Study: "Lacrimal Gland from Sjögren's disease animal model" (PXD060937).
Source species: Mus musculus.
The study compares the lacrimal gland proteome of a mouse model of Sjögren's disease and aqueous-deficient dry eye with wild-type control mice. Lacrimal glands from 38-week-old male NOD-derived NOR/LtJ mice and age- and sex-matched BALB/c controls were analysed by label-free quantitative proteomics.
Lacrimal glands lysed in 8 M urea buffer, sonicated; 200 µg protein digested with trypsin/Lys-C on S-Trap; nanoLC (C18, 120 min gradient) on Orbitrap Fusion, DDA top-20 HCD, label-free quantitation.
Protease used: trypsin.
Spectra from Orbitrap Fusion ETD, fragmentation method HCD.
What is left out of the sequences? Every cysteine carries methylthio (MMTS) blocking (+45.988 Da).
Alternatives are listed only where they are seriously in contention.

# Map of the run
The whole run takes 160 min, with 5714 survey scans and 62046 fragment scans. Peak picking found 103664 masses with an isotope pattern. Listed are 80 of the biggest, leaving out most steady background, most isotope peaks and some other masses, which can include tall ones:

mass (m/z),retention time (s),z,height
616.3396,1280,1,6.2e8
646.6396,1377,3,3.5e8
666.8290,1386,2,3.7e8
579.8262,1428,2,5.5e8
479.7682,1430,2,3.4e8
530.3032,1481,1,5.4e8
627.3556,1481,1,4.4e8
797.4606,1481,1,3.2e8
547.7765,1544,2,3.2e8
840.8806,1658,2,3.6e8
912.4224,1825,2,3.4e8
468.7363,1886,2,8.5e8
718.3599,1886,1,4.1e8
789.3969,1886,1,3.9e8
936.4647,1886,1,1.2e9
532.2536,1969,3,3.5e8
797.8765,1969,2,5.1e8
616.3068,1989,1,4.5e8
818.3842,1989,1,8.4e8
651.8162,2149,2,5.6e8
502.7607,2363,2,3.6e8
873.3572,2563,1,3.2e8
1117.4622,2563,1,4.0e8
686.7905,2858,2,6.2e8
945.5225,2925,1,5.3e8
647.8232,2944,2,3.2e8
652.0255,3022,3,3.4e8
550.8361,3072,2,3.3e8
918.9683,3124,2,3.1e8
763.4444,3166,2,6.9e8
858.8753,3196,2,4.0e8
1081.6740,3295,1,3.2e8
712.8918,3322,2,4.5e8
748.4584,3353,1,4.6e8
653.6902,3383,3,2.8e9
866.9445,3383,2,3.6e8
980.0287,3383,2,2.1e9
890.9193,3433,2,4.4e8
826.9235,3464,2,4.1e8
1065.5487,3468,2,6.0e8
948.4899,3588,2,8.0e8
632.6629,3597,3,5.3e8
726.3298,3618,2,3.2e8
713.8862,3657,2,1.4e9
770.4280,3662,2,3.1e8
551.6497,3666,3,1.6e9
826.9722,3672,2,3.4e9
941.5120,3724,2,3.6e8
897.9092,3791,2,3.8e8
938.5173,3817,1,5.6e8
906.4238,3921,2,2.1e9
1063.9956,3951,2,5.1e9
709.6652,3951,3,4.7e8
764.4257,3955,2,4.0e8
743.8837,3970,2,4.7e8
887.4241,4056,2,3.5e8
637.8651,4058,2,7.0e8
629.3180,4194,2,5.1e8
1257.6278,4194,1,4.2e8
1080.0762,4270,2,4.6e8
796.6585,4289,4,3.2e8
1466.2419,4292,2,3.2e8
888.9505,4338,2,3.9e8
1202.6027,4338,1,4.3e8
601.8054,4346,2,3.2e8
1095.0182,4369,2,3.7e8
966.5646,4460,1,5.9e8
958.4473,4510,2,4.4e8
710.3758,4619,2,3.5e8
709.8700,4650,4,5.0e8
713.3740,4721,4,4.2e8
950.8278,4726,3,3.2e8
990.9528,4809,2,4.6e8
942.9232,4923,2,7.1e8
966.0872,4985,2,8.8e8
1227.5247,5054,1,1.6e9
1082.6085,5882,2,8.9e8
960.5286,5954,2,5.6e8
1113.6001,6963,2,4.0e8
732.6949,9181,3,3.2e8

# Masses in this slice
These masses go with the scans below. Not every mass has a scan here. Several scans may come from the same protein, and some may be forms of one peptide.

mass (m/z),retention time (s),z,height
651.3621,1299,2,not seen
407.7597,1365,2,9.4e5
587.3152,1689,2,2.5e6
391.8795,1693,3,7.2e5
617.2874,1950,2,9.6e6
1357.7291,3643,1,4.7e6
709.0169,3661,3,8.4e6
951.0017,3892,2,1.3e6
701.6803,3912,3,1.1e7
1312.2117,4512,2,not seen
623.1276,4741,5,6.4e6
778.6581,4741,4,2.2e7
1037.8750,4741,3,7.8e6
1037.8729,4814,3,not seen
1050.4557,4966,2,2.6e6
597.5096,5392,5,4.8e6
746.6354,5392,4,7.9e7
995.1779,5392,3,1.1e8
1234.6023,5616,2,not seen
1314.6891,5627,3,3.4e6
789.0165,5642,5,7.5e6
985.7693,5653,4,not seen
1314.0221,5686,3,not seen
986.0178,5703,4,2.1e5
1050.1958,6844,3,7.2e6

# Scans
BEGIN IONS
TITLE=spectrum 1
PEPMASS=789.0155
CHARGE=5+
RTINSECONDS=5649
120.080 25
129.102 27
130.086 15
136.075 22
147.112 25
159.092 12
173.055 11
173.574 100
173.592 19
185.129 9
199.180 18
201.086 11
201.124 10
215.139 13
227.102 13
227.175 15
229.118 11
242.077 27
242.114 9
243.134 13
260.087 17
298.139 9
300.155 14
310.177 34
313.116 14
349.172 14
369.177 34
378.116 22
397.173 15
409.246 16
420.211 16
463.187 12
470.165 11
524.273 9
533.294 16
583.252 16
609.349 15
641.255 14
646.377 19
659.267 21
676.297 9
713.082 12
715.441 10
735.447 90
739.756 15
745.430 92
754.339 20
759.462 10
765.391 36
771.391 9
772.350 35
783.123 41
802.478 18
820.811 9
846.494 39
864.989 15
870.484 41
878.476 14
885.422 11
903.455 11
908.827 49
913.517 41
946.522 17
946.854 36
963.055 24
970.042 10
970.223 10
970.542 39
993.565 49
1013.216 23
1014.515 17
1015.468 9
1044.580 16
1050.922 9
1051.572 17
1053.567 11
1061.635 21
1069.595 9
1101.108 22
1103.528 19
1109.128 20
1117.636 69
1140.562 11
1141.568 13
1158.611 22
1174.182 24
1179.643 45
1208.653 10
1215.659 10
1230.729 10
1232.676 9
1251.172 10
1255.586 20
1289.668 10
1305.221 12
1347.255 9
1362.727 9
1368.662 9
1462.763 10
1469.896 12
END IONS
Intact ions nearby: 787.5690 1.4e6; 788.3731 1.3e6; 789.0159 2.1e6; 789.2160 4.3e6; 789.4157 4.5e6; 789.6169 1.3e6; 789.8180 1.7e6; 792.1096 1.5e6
What each peak is: {"y19³⁺": 745.430, "y12²⁺": 735.447, "y19²⁺": 1117.636, "y23³⁺": 908.827, "y22³⁺": 870.484, "y20³⁺": 783.123, "y24³⁺ M+1": 946.854, "b9-H2O": 772.350, "y2": 310.177, "y1-H2O": 129.102, "b3-H2O": 242.077, "y1": 147.112, "y20²⁺": 1174.182, "y26³⁺": 1013.216, "immonium Y": 136.075, "int LDC": 378.116, "b8-H2O": 659.267, "y19-NH3²⁺": 1109.128, "b12": 1103.528, "int LL-CO": 199.180, "b3": 260.087, "y24³⁺": 946.522, "y3": 409.246, "y1-NH3": 130.086, "int LL": 227.175, "int ALD": 300.155, "b4-H2O": 313.116, "int LE": 243.134, "int TL": 215.139, "y22²⁺": 1305.221, "y12": 1469.896, "y18³⁺": 713.082, "b2": 173.055, "b10-H2O": 885.422, "int LD": 229.118, "int EA": 201.086, "b10": 903.455, "int LD-CO": 201.124, "y21²⁺": 1230.729, "y27³⁺": 1050.922, "int AL": 185.129, "y23²⁺": 1362.727, "y4": 524.273, "y21³⁺": 820.811}
Likeliest peptide: DGSASGTTLLEALDCILPPTRPTDKPLRLPLQDVYK isolated at M+1 (90%)

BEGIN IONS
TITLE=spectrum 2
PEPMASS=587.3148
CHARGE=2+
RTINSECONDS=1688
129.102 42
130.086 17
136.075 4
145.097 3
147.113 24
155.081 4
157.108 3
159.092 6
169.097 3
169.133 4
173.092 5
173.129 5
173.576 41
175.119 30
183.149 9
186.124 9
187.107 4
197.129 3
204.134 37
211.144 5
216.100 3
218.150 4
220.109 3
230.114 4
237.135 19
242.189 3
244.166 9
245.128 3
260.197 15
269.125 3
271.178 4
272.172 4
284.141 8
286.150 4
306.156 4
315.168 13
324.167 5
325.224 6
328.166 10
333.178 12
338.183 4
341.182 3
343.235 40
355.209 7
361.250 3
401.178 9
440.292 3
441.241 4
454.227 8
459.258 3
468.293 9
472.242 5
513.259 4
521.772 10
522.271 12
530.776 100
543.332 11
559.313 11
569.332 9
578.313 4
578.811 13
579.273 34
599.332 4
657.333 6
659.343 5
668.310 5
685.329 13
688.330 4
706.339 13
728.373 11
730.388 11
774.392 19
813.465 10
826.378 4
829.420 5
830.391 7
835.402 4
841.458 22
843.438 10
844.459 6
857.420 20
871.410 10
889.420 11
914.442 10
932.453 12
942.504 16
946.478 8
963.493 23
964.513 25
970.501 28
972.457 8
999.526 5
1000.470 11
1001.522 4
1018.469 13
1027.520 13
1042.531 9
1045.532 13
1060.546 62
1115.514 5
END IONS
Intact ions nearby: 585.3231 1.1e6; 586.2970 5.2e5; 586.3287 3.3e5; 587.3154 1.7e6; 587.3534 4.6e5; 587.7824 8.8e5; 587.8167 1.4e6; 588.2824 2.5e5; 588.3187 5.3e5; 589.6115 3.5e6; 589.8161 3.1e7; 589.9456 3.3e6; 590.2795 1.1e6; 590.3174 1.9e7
What each peak is: {"y9²⁺": 530.776, "y9": 1060.546, "y1-H2O": 129.102, "y2": 204.134, "b8": 970.501, "y1": 147.113, "y8": 963.493, "b7": 841.458, "y1-NH3": 130.086, "a8": 942.504, "precursor-NH3²⁺": 578.811, "b9": 1027.520, "y3-H2O": 315.168, "y6": 706.339, "y9-H2O²⁺ M+1": 522.271, "y3": 333.178, "int PTRPFE": 728.373, "y9-H2O²⁺": 521.772, "a7": 813.465, "y9-H2O": 1042.531, "b4": 468.293, "y2-H2O": 186.124, "a2": 183.149, "int PTR": 355.209, "a9": 999.526, "b2": 211.144, "y6-H2O": 688.330, "y2-NH3": 187.107, "precursor-H2O²⁺": 578.313, "int PTRPF": 599.332}
Likeliest peptide: IPTRPFEEGK (99%)

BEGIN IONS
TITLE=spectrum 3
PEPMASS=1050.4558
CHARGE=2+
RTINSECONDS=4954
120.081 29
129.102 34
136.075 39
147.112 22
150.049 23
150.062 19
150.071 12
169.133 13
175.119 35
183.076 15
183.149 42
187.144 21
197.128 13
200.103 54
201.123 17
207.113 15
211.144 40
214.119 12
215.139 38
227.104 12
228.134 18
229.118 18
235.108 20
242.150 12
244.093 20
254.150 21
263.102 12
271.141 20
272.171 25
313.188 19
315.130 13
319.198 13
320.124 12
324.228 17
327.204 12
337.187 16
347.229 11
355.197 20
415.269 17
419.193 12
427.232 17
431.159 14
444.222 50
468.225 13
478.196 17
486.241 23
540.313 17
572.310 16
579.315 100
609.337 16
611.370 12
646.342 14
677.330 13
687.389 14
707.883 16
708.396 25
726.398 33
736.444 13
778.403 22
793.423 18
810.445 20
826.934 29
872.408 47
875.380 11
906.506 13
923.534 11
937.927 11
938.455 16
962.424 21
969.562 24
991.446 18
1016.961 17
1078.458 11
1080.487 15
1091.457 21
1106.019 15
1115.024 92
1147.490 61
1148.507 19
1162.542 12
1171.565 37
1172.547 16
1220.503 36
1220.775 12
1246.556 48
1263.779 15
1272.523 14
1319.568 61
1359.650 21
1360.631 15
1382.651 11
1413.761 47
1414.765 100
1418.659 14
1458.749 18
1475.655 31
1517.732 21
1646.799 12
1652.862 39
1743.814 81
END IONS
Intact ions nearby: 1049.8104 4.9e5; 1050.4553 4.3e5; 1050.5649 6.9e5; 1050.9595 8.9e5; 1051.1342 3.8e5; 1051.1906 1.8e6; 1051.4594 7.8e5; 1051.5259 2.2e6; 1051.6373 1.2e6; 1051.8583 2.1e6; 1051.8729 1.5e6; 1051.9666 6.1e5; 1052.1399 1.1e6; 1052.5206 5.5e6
What each peak is: {"y5": 579.315, "y11": 1319.568, "immonium Y": 136.075, "y10": 1220.503, "y1-H2O": 129.102, "y13": 1475.655, "immonium F": 120.081, "y1": 147.112, "y9": 1091.457, "y8": 962.424, "b2": 235.108, "b9-H2O": 991.446, "y2-NH3": 201.123, "b4": 478.196, "a2": 207.113, "y3": 319.198, "int AQD": 315.130, "int DFGV": 419.193, "int DFG": 320.124, "y7": 875.380}
Likeliest peptide: YAQDFGVVEESCFPYTAK (99%)

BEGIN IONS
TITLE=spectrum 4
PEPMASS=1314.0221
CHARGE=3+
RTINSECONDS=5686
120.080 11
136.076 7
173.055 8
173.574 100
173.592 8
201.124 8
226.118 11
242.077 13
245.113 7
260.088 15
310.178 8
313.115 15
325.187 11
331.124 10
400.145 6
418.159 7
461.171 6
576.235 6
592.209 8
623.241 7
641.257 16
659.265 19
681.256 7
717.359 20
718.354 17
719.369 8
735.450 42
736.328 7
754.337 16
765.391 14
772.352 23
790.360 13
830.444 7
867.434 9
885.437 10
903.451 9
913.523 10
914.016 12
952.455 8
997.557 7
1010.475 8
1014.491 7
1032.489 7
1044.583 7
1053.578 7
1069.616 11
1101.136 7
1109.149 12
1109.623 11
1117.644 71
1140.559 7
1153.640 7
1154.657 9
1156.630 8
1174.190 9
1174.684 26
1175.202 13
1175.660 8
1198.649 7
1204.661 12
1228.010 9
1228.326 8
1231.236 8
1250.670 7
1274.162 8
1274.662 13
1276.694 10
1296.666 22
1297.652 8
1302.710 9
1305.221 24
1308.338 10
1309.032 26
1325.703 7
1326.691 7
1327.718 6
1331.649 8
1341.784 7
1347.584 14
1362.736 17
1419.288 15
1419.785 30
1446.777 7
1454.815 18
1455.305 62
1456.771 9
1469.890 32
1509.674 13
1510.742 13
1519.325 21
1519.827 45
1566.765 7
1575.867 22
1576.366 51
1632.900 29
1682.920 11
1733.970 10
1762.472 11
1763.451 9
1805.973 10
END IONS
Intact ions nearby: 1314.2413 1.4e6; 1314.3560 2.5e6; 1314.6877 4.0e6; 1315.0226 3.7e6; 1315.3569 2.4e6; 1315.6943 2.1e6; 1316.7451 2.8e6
What each peak is: {"y19²⁺": 1117.644, "y27²⁺ M+1": 1576.366, "y26²⁺ M+1": 1519.827, "y12²⁺": 735.450, "y12": 1469.890, "y24²⁺ M+1": 1419.785, "y22²⁺": 1305.221, "b9-H2O": 772.352, "y27²⁺": 1575.867, "y26²⁺": 1519.325, "b8-H2O": 659.265, "y25²⁺": 1454.815, "y23²⁺": 1362.736, "b3": 260.088, "b4-H2O": 313.115, "y24²⁺": 1419.288, "b3-H2O": 242.077, "b9": 790.360, "y19-NH3²⁺": 1109.149, "y29²⁺": 1682.920, "b4": 331.124, "precursor-NH3³⁺": 1308.338, "b10-H2O": 885.437, "y20²⁺": 1174.190, "b10": 903.451, "y2": 310.178, "b2": 173.055, "b14": 1331.649, "b11-H2O": 1014.491, "b11": 1032.489, "y11": 1341.784, "immonium Y": 136.076, "b5": 418.159, "b7": 576.235, "b5-H2O": 400.145}
Likeliest peptide: DGSASGTTLLEALDCILPPTRPTDKPLRLPLQDVYK (90%)

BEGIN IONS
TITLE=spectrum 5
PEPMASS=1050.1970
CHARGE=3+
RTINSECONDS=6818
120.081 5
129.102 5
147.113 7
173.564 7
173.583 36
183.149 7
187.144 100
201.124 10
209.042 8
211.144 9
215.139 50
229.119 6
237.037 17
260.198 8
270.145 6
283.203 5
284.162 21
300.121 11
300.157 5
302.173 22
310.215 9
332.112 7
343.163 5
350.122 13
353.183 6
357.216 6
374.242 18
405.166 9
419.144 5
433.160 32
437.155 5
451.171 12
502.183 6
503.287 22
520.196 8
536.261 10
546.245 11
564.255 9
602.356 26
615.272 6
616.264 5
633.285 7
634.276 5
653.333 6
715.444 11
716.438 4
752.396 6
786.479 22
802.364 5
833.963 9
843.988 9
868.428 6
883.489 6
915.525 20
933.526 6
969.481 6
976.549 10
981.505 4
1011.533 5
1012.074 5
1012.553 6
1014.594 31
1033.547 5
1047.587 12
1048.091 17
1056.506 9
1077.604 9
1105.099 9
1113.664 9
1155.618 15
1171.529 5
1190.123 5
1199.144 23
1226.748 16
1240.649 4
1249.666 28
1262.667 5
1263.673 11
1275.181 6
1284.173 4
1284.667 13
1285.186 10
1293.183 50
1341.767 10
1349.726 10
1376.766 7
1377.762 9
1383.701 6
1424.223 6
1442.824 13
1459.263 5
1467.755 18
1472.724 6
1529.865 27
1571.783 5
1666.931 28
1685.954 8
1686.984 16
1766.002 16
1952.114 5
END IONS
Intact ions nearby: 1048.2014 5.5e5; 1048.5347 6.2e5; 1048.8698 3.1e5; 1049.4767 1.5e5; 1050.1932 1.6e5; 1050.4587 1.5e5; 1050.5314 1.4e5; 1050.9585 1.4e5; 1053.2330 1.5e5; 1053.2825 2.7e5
What each peak is: {"a2": 187.144, "b2": 215.139, "y25²⁺": 1293.183, "b4-H2O": 433.160, "y9": 1014.594, "y24²⁺": 1249.666, "y15": 1666.931, "y14": 1529.865, "y5": 602.356, "y23²⁺": 1199.144, "y4": 503.287, "b3": 302.173, "y7": 786.479, "b3-H2O": 284.162, "y8": 915.525, "y3": 374.242, "y28²⁺": 1467.755, "y20²⁺ M+1": 1048.091, "int SC": 237.037, "y11": 1226.748, "y16": 1766.002, "y22²⁺": 1155.618, "int LSC": 350.122, "y25-NH3²⁺": 1284.667, "y13": 1442.824, "y20²⁺": 1047.587, "b4": 451.171, "y6": 715.444, "b5-H2O": 546.245, "a5": 536.261, "y18²⁺": 976.549, "y12": 1341.767, "y26²⁺": 1349.726, "int LS": 201.124, "b5": 564.255, "y21²⁺": 1105.099, "int TSTD": 405.166, "y10": 1113.664, "y15²⁺": 833.963, "int SC-CO": 209.042, "y2": 260.198, "y1": 147.113, "int LSC-H2O": 332.112, "b6-H2O": 633.285, "y16²⁺": 883.489, "int DL": 229.119, "y3-NH3": 357.216, "y27²⁺": 1424.223, "int VEN": 343.163, "int VEA": 300.157, "y19²⁺": 1012.074, "y23-H2O²⁺": 1190.123, "y18": 1952.114, "int SCLS": 437.155, "y1-H2O": 129.102, "y24-H2O²⁺": 1240.649, "y25-H2O²⁺": 1284.173}
Likeliest peptide: TLSCLSTSTDAASVVHSTDLVVEAIVENLK (99%)

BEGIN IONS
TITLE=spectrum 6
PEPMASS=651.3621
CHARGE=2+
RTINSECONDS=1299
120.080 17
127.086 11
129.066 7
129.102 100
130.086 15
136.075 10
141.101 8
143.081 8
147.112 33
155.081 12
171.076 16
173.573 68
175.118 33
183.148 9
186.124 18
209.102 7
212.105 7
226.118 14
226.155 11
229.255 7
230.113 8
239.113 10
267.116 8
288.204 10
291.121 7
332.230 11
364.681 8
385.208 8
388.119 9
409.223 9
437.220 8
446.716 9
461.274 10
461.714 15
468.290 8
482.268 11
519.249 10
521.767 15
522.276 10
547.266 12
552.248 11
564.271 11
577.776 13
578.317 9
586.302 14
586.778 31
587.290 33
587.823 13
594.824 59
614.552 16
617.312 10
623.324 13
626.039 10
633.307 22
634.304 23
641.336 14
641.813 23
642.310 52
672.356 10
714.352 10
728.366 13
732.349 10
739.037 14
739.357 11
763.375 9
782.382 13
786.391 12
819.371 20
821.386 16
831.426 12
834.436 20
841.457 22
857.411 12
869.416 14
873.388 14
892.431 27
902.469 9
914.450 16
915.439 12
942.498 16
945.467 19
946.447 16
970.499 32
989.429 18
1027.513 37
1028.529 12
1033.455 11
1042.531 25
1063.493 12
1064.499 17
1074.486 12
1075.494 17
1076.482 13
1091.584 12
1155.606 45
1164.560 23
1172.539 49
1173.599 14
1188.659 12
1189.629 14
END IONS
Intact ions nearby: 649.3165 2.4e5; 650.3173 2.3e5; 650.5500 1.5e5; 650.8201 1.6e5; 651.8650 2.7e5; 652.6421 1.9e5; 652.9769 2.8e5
Relative to scan 2, the neutral mass is about 128.09 Da heavier. The peaks in common include that scan's b4, b7, b8, b9 and y1. Shifted by that mass: scan 2's y2 to 332.230 (y3 here), y3 to 461.274 (y4 here), y6 to 834.436 (y7 here), y8 to 1091.584 (y9 here), y9 to 1188.659 (y10 here).
What each peak is: {"y1-H2O": 129.102, "y10²⁺": 594.824, "b10": 1155.606, "b9": 1027.513, "y1": 147.112, "b8": 970.499, "b7": 841.457, "y7": 834.436, "immonium F": 120.080, "y1-NH3": 130.086, "y10-NH3²⁺": 586.302, "y10": 1188.659, "y9": 1091.584, "y3": 332.230, "y4": 461.274, "a2": 183.148, "b10²⁺": 578.317, "b4": 468.290}
Likeliest peptide: IPTRPFEEGKK (99%)

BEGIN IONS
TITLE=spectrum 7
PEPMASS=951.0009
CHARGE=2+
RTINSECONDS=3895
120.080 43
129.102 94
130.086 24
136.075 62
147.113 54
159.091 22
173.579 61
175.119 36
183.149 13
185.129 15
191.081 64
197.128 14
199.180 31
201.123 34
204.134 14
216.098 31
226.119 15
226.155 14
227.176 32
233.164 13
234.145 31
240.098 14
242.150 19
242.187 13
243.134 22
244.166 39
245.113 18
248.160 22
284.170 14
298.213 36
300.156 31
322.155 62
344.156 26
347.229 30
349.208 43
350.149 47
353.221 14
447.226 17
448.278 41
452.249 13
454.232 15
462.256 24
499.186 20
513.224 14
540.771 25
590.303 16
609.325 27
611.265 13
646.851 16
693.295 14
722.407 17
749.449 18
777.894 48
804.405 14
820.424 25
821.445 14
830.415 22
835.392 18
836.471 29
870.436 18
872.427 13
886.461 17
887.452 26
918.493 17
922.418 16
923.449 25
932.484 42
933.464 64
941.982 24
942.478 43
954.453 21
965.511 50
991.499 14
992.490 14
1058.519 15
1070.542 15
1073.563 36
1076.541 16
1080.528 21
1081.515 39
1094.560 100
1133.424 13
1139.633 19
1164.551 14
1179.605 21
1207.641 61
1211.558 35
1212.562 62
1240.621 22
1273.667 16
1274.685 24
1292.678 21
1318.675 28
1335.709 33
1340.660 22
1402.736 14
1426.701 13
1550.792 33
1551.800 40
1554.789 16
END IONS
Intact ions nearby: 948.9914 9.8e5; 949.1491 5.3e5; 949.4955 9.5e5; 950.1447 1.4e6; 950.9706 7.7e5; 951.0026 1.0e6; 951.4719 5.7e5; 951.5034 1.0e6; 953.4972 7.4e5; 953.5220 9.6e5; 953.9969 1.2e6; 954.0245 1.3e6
What each peak is: {"y1-H2O": 129.102, "y1": 147.113, "b8": 965.511, "b13²⁺": 777.894, "precursor-NH3²⁺": 942.478, "immonium F": 120.080, "y9": 1073.563, "y2": 234.145, "y3": 347.229, "y5": 609.325, "b9²⁺": 540.771, "b11-H2O": 1274.685, "y4": 462.256, "y1-NH3": 130.086, "y14²⁺": 830.415, "b9": 1080.528, "b11": 1292.678, "b10": 1179.605, "y8-H2O": 918.493, "y6": 722.407, "y11": 1273.667, "b11²⁺": 646.851, "b10²⁺": 590.303, "b13": 1554.789, "b3-H2O": 353.221, "b2": 242.187}
Likeliest peptide: KLEEQSLHDVLFDLSK (99%)
Likely interfering peptide: YWSQQIEESTTVVTTK [z=2] - y2 248.160, y3 349.208, b2 350.149, y4 448.278, b5 693.295, y8 836.471, y10 1094.560, y11 1207.641, y12 1335.709, y14 1550.792

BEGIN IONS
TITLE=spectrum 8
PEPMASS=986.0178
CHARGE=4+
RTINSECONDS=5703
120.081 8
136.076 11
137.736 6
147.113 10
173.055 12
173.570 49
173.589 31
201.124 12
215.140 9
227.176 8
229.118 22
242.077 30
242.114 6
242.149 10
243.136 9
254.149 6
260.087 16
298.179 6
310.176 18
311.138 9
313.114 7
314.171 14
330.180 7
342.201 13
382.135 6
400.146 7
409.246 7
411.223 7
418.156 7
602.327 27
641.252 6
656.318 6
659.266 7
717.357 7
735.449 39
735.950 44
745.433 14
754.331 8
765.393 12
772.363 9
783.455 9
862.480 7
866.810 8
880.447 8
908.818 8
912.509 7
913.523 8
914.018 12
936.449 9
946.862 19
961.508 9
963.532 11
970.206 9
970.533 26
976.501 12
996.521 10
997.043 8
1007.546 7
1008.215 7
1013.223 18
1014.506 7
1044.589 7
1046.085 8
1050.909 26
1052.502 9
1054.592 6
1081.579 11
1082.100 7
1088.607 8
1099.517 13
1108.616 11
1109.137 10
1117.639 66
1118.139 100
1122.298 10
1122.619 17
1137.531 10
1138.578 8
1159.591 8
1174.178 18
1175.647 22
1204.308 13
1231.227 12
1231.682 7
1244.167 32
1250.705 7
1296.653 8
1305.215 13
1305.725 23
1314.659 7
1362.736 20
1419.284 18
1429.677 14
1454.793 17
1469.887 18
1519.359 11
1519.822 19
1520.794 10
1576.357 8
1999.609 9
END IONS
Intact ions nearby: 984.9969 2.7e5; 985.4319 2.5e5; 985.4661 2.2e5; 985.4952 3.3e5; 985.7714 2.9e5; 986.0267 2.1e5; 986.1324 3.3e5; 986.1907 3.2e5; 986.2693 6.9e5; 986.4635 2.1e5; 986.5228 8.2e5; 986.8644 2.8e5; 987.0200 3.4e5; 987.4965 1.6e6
What each peak is: {"y19²⁺ M+1": 1118.139, "y19²⁺": 1117.639, "y12²⁺ M+1": 735.950, "y12²⁺": 735.449, "b3-H2O": 242.077, "y25³⁺ M+1": 970.533, "y27³⁺": 1050.909, "y22²⁺ M+1": 1305.725, "y23²⁺": 1362.736, "y2": 310.176, "y26³⁺": 1013.223, "y24²⁺": 1419.284, "y20²⁺": 1174.178, "y12": 1469.887, "y25²⁺": 1454.793, "b3": 260.087, "y19³⁺": 745.433, "int LEA": 314.171, "y22²⁺": 1305.215, "b2": 173.055, "y19-H2O²⁺": 1108.616, "immonium Y": 136.076, "y29³⁺": 1122.298, "y19-NH3²⁺": 1109.137, "y1": 147.113, "y25³⁺": 970.206, "b9-H2O": 772.363, "y23³⁺": 908.818, "y28³⁺": 1088.607, "b5": 418.156, "y3": 409.246, "b4-H2O": 313.114, "y7": 862.480, "b8-H2O": 659.266, "b5-H2O": 400.146}
Likeliest peptide: DGSASGTTLLEALDCILPPTRPTDKPLRLPLQDVYK isolated at M+1 (98%)

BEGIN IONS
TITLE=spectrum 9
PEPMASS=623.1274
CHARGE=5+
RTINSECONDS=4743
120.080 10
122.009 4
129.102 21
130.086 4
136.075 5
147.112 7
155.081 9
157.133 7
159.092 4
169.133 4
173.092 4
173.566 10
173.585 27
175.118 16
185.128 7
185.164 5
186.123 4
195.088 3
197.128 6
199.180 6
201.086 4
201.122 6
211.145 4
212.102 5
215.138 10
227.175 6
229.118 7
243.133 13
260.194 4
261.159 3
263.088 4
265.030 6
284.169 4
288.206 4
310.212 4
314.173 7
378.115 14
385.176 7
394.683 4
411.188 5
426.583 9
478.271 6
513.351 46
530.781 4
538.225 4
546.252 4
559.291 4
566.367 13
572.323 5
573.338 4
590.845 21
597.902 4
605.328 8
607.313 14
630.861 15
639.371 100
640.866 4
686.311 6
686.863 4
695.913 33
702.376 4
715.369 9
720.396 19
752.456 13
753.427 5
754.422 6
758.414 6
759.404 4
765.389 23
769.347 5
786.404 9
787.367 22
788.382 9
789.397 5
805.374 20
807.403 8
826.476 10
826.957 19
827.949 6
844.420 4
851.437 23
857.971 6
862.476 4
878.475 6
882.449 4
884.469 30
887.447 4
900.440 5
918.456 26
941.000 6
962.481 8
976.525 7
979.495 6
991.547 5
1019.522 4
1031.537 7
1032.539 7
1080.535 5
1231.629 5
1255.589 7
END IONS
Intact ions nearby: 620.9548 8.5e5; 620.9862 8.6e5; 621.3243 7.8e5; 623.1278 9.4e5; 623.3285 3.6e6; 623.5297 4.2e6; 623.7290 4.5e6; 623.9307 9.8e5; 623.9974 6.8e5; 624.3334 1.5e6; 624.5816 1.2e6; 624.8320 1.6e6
What each peak is: {"y11²⁺": 639.371, "y4": 513.351, "y12²⁺": 695.913, "y15²⁺": 884.469, "b10": 918.456, "b9-H2O": 787.367, "y10²⁺": 590.845, "b9": 805.374, "y14²⁺": 826.957, "y1": 175.118, "y11-NH3²⁺": 630.861, "b13-H2O²⁺": 607.313, "int LDC": 378.115, "int LE": 243.133, "y13²⁺": 752.456, "int TL": 215.138, "y7": 826.476, "y11³⁺": 426.583, "int LD": 229.118, "y18-NH3²⁺": 1032.539, "int AL": 185.128, "y17²⁺": 976.525, "int LEA": 314.173, "b11": 1031.537, "int AL-CO": 157.133, "y16²⁺": 941.000, "int DC": 265.030, "int TL-H2O": 197.128, "int LD-CO": 201.122, "int LL-CO": 199.180, "b8-H2O": 686.311, "int LL": 227.175, "b10-H2O": 900.440, "b13": 1231.629, "b6": 546.252, "int EA-CO": 173.092, "int EA": 201.086, "int LP": 211.145, "y2": 288.206, "int CI": 263.088}
Likeliest peptide: KDGSASGTTLLEALDCILPPTRPTDKPLR (98%)

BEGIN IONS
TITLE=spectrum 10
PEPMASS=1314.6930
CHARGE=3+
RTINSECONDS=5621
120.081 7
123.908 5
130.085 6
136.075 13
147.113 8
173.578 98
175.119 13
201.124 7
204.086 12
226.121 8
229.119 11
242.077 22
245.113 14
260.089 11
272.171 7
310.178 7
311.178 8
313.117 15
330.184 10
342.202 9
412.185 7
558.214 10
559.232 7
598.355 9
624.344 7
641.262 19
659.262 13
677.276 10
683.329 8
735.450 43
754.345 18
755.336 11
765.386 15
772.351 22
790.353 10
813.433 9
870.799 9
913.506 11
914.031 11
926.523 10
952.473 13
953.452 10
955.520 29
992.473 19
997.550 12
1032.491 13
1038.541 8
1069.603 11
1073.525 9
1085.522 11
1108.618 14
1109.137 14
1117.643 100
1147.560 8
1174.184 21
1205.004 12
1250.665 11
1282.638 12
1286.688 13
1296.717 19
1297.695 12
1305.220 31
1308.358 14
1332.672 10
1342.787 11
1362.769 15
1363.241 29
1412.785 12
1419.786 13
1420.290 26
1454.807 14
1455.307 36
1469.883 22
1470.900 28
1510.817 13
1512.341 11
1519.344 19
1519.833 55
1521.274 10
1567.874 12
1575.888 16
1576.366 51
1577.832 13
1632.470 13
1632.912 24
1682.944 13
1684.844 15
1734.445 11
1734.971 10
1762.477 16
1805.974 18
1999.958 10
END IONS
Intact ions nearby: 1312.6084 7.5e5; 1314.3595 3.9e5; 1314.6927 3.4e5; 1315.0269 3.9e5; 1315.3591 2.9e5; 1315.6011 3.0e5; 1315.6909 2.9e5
What each peak is: {"y19²⁺": 1117.643, "y26²⁺ M+1": 1519.833, "y12²⁺": 735.450, "y25²⁺ M+1": 1455.307, "y22²⁺": 1305.220, "y12": 1469.883, "b3-H2O": 242.077, "b9-H2O": 772.351, "y20²⁺": 1174.184, "y22-NH3²⁺": 1296.717, "y26²⁺": 1519.344, "y27²⁺": 1575.888, "b4-H2O": 313.117, "y19-H2O²⁺": 1108.618, "precursor-NH3³⁺": 1308.358, "y25²⁺": 1454.807, "y19-NH3²⁺": 1109.137, "b8-H2O": 659.262, "b11": 1032.491, "y26-NH3²⁺": 1510.817, "immonium Y": 136.075, "y29²⁺": 1682.944, "y13-NH3": 1567.874, "b3": 260.089, "b12-H2O": 1085.522, "b7-H2O": 558.214, "b8": 677.276, "b9": 790.353, "y1": 147.113, "y2": 310.178, "y1-NH3": 130.085}
Likeliest peptide: DGSASGTTLLEALDCILPPTRPTDKPLRLPLQDVYK isolated at M+2 (90%)

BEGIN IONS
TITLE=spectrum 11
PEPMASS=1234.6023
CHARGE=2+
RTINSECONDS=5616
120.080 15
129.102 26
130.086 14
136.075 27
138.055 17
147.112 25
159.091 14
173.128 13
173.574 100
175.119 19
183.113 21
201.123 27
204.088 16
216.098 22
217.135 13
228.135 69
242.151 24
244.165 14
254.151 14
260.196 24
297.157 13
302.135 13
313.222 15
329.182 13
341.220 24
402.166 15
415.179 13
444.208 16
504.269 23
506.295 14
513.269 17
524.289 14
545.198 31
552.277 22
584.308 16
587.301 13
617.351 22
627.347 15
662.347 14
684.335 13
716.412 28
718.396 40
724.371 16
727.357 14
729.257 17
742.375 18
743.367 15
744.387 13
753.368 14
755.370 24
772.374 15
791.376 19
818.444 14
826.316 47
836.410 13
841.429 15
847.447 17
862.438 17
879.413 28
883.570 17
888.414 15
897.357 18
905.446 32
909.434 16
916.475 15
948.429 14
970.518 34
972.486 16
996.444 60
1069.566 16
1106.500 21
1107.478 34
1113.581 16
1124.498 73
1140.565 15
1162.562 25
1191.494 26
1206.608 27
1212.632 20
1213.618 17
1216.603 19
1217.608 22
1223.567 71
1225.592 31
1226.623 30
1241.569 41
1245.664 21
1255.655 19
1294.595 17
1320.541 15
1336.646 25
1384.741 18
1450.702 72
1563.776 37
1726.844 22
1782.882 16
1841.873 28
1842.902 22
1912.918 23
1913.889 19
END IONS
What each peak is: {"y9": 1124.498, "y12": 1450.702, "y10": 1223.567, "b3": 228.135, "y8": 996.444, "y6": 718.396, "y13": 1563.776, "y9-NH3": 1107.478, "b9": 905.446, "precursor-H2O²⁺": 1225.592, "y15": 1841.873, "immonium Y": 136.075, "y1-H2O": 129.102, "y1": 147.112, "y11": 1336.646, "b4": 341.220, "y2": 260.196, "y16": 1912.918, "y4": 504.269, "y5": 617.351, "y14": 1726.844, "b12": 1245.664, "y9-H2O": 1106.500, "b8": 742.375, "y7": 847.447, "b8-H2O": 724.371, "b9-NH3": 888.414, "b7": 627.347, "int SQAD": 402.166, "a4": 313.222, "y16-NH3²⁺": 948.429, "y1-NH3": 130.086, "int LSQ": 329.182}
Likeliest peptide: AGVLSQADYLNLVQCETLEDLK (99%)

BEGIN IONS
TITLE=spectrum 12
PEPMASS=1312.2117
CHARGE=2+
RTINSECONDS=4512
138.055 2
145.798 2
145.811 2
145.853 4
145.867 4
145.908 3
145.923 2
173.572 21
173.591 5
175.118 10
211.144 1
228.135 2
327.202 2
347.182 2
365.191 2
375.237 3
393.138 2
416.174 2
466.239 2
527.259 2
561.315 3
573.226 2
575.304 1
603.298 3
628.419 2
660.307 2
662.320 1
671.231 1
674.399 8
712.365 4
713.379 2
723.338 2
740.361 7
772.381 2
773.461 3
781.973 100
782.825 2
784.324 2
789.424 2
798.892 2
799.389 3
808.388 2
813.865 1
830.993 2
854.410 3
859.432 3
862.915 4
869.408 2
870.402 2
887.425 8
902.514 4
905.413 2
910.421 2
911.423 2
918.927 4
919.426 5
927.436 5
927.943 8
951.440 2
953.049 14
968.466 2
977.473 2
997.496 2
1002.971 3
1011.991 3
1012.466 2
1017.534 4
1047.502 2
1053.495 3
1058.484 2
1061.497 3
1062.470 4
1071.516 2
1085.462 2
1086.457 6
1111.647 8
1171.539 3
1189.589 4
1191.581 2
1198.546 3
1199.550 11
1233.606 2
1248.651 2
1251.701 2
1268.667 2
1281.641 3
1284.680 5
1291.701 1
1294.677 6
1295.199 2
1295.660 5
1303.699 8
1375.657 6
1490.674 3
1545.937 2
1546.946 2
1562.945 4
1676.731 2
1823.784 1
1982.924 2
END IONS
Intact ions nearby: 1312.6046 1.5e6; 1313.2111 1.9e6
What each peak is: {"y14²⁺": 781.973, "y17²⁺": 953.049, "y1": 175.118, "precursor-NH3²⁺": 1303.699, "y10": 1111.647, "y14": 1562.945, "b9": 1061.497, "y14-NH3²⁺": 773.461, "y5": 628.419, "y14-NH3 M+1": 1546.946, "b3": 327.202, "b2": 228.135, "y14-NH3": 1545.937, "int YND": 393.138}
Likeliest peptide: INVYNDLNDPVVRPLGSENLLLR (90%)

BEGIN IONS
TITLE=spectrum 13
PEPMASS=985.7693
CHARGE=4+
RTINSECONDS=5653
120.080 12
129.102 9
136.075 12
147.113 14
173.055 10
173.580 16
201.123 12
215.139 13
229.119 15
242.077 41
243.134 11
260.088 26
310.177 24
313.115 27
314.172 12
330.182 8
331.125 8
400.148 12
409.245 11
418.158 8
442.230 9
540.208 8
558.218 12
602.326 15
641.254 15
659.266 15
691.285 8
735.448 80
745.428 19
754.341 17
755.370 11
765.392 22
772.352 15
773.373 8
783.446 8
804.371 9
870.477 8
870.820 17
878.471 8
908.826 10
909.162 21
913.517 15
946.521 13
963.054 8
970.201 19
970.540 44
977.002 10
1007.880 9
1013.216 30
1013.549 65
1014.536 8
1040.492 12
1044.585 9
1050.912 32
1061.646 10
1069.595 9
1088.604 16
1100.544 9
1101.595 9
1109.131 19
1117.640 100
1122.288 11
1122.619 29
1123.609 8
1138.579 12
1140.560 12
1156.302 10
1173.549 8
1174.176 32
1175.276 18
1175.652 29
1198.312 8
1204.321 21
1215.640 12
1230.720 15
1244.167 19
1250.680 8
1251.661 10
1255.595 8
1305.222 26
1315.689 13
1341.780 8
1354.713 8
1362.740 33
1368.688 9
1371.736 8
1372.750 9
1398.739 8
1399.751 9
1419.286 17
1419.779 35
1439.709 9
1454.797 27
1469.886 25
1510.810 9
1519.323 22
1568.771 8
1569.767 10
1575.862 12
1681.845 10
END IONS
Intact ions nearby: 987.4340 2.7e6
Same neutral mass as scan 4, at another charge. The peaks in common include that scan's y19²⁺, y20²⁺, y22²⁺, y23²⁺, y24²⁺, y25²⁺, y26²⁺ and y27²⁺.
What each peak is: {"y19²⁺": 1117.640, "y12²⁺": 735.448, "y26³⁺ M+1": 1013.549, "y25³⁺ M+1": 970.540, "b3-H2O": 242.077, "y24²⁺ M+1": 1419.779, "y23²⁺": 1362.740, "y27³⁺": 1050.912, "y20²⁺": 1174.176, "y26³⁺": 1013.216, "y29³⁺ M+1": 1122.619, "y25²⁺": 1454.797, "b4-H2O": 313.115, "y22²⁺": 1305.222, "b3": 260.088, "y12": 1469.886, "y2": 310.177, "y26²⁺": 1519.323, "y23³⁺ M+1": 909.162, "y19-NH3²⁺": 1109.131, "y25³⁺": 970.201, "y19³⁺": 745.428, "y24²⁺": 1419.286, "y28³⁺": 1088.604, "b8-H2O": 659.266, "y21²⁺": 1230.720, "b9-H2O": 772.352, "int LD": 229.119, "y1": 147.113, "int TL": 215.139, "y24³⁺": 946.521, "int LEA": 314.172, "b7-H2O": 558.218, "y27²⁺": 1575.862, "immonium Y": 136.075, "b5-H2O": 400.148, "int LD-CO": 201.123, "y3": 409.245, "int LE": 243.134, "y29³⁺": 1122.288, "y23³⁺": 908.826, "b2": 173.055, "y1-H2O": 129.102, "int PTDK": 442.230, "y26-NH3²⁺": 1510.810, "b4": 331.125, "y11": 1341.780, "b5": 418.158, "y22³⁺": 870.477}
Likeliest peptide: DGSASGTTLLEALDCILPPTRPTDKPLRLPLQDVYK (99%)

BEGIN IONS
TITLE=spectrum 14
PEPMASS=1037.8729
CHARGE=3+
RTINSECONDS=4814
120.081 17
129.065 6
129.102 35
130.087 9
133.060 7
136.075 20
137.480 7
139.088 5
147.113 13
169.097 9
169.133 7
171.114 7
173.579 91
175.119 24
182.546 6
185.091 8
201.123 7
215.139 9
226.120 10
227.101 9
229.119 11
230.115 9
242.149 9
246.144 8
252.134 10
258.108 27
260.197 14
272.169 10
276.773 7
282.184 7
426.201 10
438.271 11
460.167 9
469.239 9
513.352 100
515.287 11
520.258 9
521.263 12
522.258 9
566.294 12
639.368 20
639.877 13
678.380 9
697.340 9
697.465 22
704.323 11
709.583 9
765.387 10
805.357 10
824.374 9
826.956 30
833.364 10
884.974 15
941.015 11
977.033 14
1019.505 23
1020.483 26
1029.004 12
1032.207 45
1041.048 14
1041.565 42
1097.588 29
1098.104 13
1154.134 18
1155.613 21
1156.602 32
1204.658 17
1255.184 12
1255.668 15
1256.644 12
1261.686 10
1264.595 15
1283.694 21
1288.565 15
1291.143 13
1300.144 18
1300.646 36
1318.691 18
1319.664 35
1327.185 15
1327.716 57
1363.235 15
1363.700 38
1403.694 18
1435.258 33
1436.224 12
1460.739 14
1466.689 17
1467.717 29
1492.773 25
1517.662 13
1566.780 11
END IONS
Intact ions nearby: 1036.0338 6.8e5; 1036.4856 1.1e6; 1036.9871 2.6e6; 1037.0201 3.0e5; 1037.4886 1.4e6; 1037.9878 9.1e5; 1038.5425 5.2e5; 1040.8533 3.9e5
The same neutral mass as scan 9, at another charge. Shared peaks include scan 9's y1, y4, y11²⁺, y14²⁺ and y16²⁺.
What each peak is: {"y4": 513.352, "precursor-NH3³⁺": 1032.207, "b25²⁺ M+1": 1300.646, "y14²⁺": 826.956, "y19²⁺": 1097.588, "y1": 175.119, "y23²⁺": 1283.694, "y11²⁺": 639.368, "y24-NH3²⁺": 1318.691, "y20²⁺": 1154.134, "b25²⁺": 1300.144, "y21²⁺": 1204.658, "y18²⁺": 1041.048, "b28-NH3²⁺": 1460.739, "b25-H2O²⁺": 1291.143, "y22²⁺": 1255.184, "y16²⁺": 941.015, "b8": 704.323, "b2-H2O": 226.120, "b2-NH3": 227.101, "b5²⁺": 230.115}
Likeliest peptide: KDGSASGTTLLEALDCILPPTRPTDKPLR (90%)

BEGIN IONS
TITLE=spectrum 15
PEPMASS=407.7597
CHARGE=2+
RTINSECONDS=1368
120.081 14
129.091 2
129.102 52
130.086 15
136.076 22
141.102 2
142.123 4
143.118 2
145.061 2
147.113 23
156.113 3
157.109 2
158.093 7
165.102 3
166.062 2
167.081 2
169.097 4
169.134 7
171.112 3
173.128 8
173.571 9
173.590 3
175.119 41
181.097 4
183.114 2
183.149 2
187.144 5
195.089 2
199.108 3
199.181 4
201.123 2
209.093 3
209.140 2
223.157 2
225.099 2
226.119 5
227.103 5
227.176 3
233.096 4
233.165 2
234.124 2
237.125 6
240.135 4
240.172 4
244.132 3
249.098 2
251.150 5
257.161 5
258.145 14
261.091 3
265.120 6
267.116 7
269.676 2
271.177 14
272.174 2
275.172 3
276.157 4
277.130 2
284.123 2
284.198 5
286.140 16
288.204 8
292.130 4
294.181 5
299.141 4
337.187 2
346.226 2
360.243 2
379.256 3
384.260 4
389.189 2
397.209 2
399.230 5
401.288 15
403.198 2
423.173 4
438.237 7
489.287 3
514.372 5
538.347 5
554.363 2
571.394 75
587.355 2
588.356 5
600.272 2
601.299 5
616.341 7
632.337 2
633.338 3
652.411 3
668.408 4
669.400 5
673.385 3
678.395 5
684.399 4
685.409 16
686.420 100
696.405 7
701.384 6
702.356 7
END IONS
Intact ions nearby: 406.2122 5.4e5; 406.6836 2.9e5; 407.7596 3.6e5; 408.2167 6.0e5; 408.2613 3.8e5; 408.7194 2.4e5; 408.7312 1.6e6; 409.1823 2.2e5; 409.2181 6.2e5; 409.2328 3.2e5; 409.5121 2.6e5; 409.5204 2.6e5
What each peak is: {"y6": 686.420, "y5": 571.394, "y1": 175.119, "int DLG": 286.140, "y3": 401.288, "y2-NH3": 271.177, "y2": 288.204, "y1-NH3": 158.093, "b2-H2O": 226.119, "b2-NH3": 227.103, "int LGI": 284.198, "y6-NH3": 669.400, "y6-H2O": 668.408, "y3-NH3": 384.260, "b4-NH3²⁺": 199.108, "b2": 244.132, "y1-H2O": 157.109, "b4-NH3": 397.209, "y5-NH3": 554.363}
Likeliest peptide: KDLGIIR (90%) or KDGLIIR (10%)
The peaks leave doubt about the order of one residue pair.

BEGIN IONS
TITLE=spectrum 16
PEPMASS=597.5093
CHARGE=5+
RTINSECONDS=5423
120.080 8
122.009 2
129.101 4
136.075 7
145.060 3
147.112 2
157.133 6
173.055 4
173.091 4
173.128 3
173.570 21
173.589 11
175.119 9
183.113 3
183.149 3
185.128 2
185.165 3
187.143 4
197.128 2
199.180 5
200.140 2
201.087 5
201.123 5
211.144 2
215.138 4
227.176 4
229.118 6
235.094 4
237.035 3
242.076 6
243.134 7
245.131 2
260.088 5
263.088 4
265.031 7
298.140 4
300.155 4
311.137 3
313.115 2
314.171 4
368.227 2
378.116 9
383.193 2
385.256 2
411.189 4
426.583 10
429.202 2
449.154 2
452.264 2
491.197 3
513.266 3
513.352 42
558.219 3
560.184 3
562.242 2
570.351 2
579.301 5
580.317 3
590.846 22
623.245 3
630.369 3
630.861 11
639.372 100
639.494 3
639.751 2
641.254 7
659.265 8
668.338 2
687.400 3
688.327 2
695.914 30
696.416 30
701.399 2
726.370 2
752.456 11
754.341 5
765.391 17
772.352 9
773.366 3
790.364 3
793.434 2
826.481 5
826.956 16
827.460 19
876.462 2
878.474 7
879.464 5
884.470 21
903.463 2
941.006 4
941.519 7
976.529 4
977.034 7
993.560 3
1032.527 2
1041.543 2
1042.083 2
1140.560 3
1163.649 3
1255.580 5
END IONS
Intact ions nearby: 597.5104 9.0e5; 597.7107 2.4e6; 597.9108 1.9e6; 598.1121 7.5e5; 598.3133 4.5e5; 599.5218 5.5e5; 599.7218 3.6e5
Compared with scan 14, the neutral mass is about 128.09 Da lighter. Recurring here: scan 14's y1, y4, y11²⁺, y14²⁺ and y16²⁺.
What each peak is: {"y11²⁺": 639.372, "y4": 513.352, "y12²⁺ M+1": 696.416, "y12²⁺": 695.914, "y10²⁺": 590.846, "y15²⁺": 884.470, "y14²⁺ M+1": 827.460, "y14²⁺": 826.956, "y11-NH3²⁺": 630.861, "y13²⁺": 752.456, "y11³⁺": 426.583, "y1": 175.119, "b9-H2O": 772.352, "int LDC": 378.116, "b8-H2O": 659.265, "int LE": 243.134, "y17²⁺ M+1": 977.034, "int DC": 265.031, "int LD": 229.118, "b3-H2O": 242.076, "int AL-CO": 157.133, "b3": 260.088, "int LD-CO": 201.123, "int LL-CO": 199.180, "int EA": 201.087, "y7": 826.481, "int LL": 227.176, "int TL": 215.138, "y17²⁺": 976.529, "int ALD": 300.155, "b2": 173.055, "int EA-CO": 173.091, "int CI": 263.088, "int CI-CO": 235.094, "int LEA": 314.171, "y16²⁺": 941.006, "int TL-CO": 187.143, "int DC-CO": 237.035, "y10-NH3": 1163.649, "int LP-CO": 183.149, "b9": 790.364, "b7-H2O": 558.219, "y12-NH3²⁺": 687.400, "int LDCI": 491.197, "y11-H2O²⁺": 630.369, "a2": 145.060, "int TL-H2O": 197.128, "int PTRPTD": 668.338, "int EALD": 429.202, "y3-NH3": 368.227, "y3": 385.256, "b4-H2O": 313.115, "int AL": 185.128, "int LP": 211.144, "int PPTR": 452.264, "int ALDC": 449.154}
Likeliest peptide: DGSASGTTLLEALDCILPPTRPTDKPLR (99%)

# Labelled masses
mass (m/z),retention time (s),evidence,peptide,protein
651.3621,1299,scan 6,IPTRPFEEGKK,Gorasp2
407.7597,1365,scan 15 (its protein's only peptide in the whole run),KDLGIIR,Calhm3 (rests on one peptide)
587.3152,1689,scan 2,IPTRPFEEGK,Gorasp2
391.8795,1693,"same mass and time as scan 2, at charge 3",IPTRPFEEGK,Gorasp2
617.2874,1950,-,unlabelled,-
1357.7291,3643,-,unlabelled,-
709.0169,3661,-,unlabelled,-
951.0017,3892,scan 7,KLEEQSLHDVLFDLSK,Atp11a
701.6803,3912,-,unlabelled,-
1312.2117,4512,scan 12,INVYNDLNDPVVRPLGSENLLLR,Atp11a
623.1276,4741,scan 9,KDGSASGTTLLEALDCILPPTRPTDKPLR,Eef1a1
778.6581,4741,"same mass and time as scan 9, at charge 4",KDGSASGTTLLEALDCILPPTRPTDKPLR,Eef1a1
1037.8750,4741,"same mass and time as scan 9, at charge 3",KDGSASGTTLLEALDCILPPTRPTDKPLR,Eef1a1
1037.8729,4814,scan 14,KDGSASGTTLLEALDCILPPTRPTDKPLR,Eef1a1
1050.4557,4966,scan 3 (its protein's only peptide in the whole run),YAQDFGVVEESCFPYTAK,Ctsc (rests on one peptide)
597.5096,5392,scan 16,DGSASGTTLLEALDCILPPTRPTDKPLR,Eef1a1
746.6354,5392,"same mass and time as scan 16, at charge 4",DGSASGTTLLEALDCILPPTRPTDKPLR,Eef1a1
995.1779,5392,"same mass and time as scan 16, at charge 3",DGSASGTTLLEALDCILPPTRPTDKPLR,Eef1a1
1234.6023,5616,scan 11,AGVLSQADYLNLVQCETLEDLK,Atp6v0d1
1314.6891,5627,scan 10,DGSASGTTLLEALDCILPPTRPTDKPLRLPLQDVYK isolated at M+2,Eef1a1
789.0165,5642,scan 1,DGSASGTTLLEALDCILPPTRPTDKPLRLPLQDVYK isolated at M+1,Eef1a1
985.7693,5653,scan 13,DGSASGTTLLEALDCILPPTRPTDKPLRLPLQDVYK,Eef1a1
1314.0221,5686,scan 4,DGSASGTTLLEALDCILPPTRPTDKPLRLPLQDVYK,Eef1a1
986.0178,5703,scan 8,DGSASGTTLLEALDCILPPTRPTDKPLRLPLQDVYK isolated at M+1,Eef1a1
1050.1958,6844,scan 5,TLSCLSTSTDAASVVHSTDLVVEAIVENLK,Hadh

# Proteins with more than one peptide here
- Scans 1, 4, 8, 9, 10, 13, 14 and 16: 3 peptides of Elongation factor 1-alpha 1 (Eef1a1, P10126). These scans cover residues 219-255 of its 462 residues.
- Scans 2 and 6: 2 peptides of Golgi reassembly-stacking protein 2 (Gorasp2, Q99JX3). These scans cover residues 202-212 of its 451 residues.
- Scans 7 and 12: 2 peptides of Phospholipid-transporting ATPase IH (Atp11a, P98197). These scans cover residues 230-252 and 719-734 of its 1187 residues.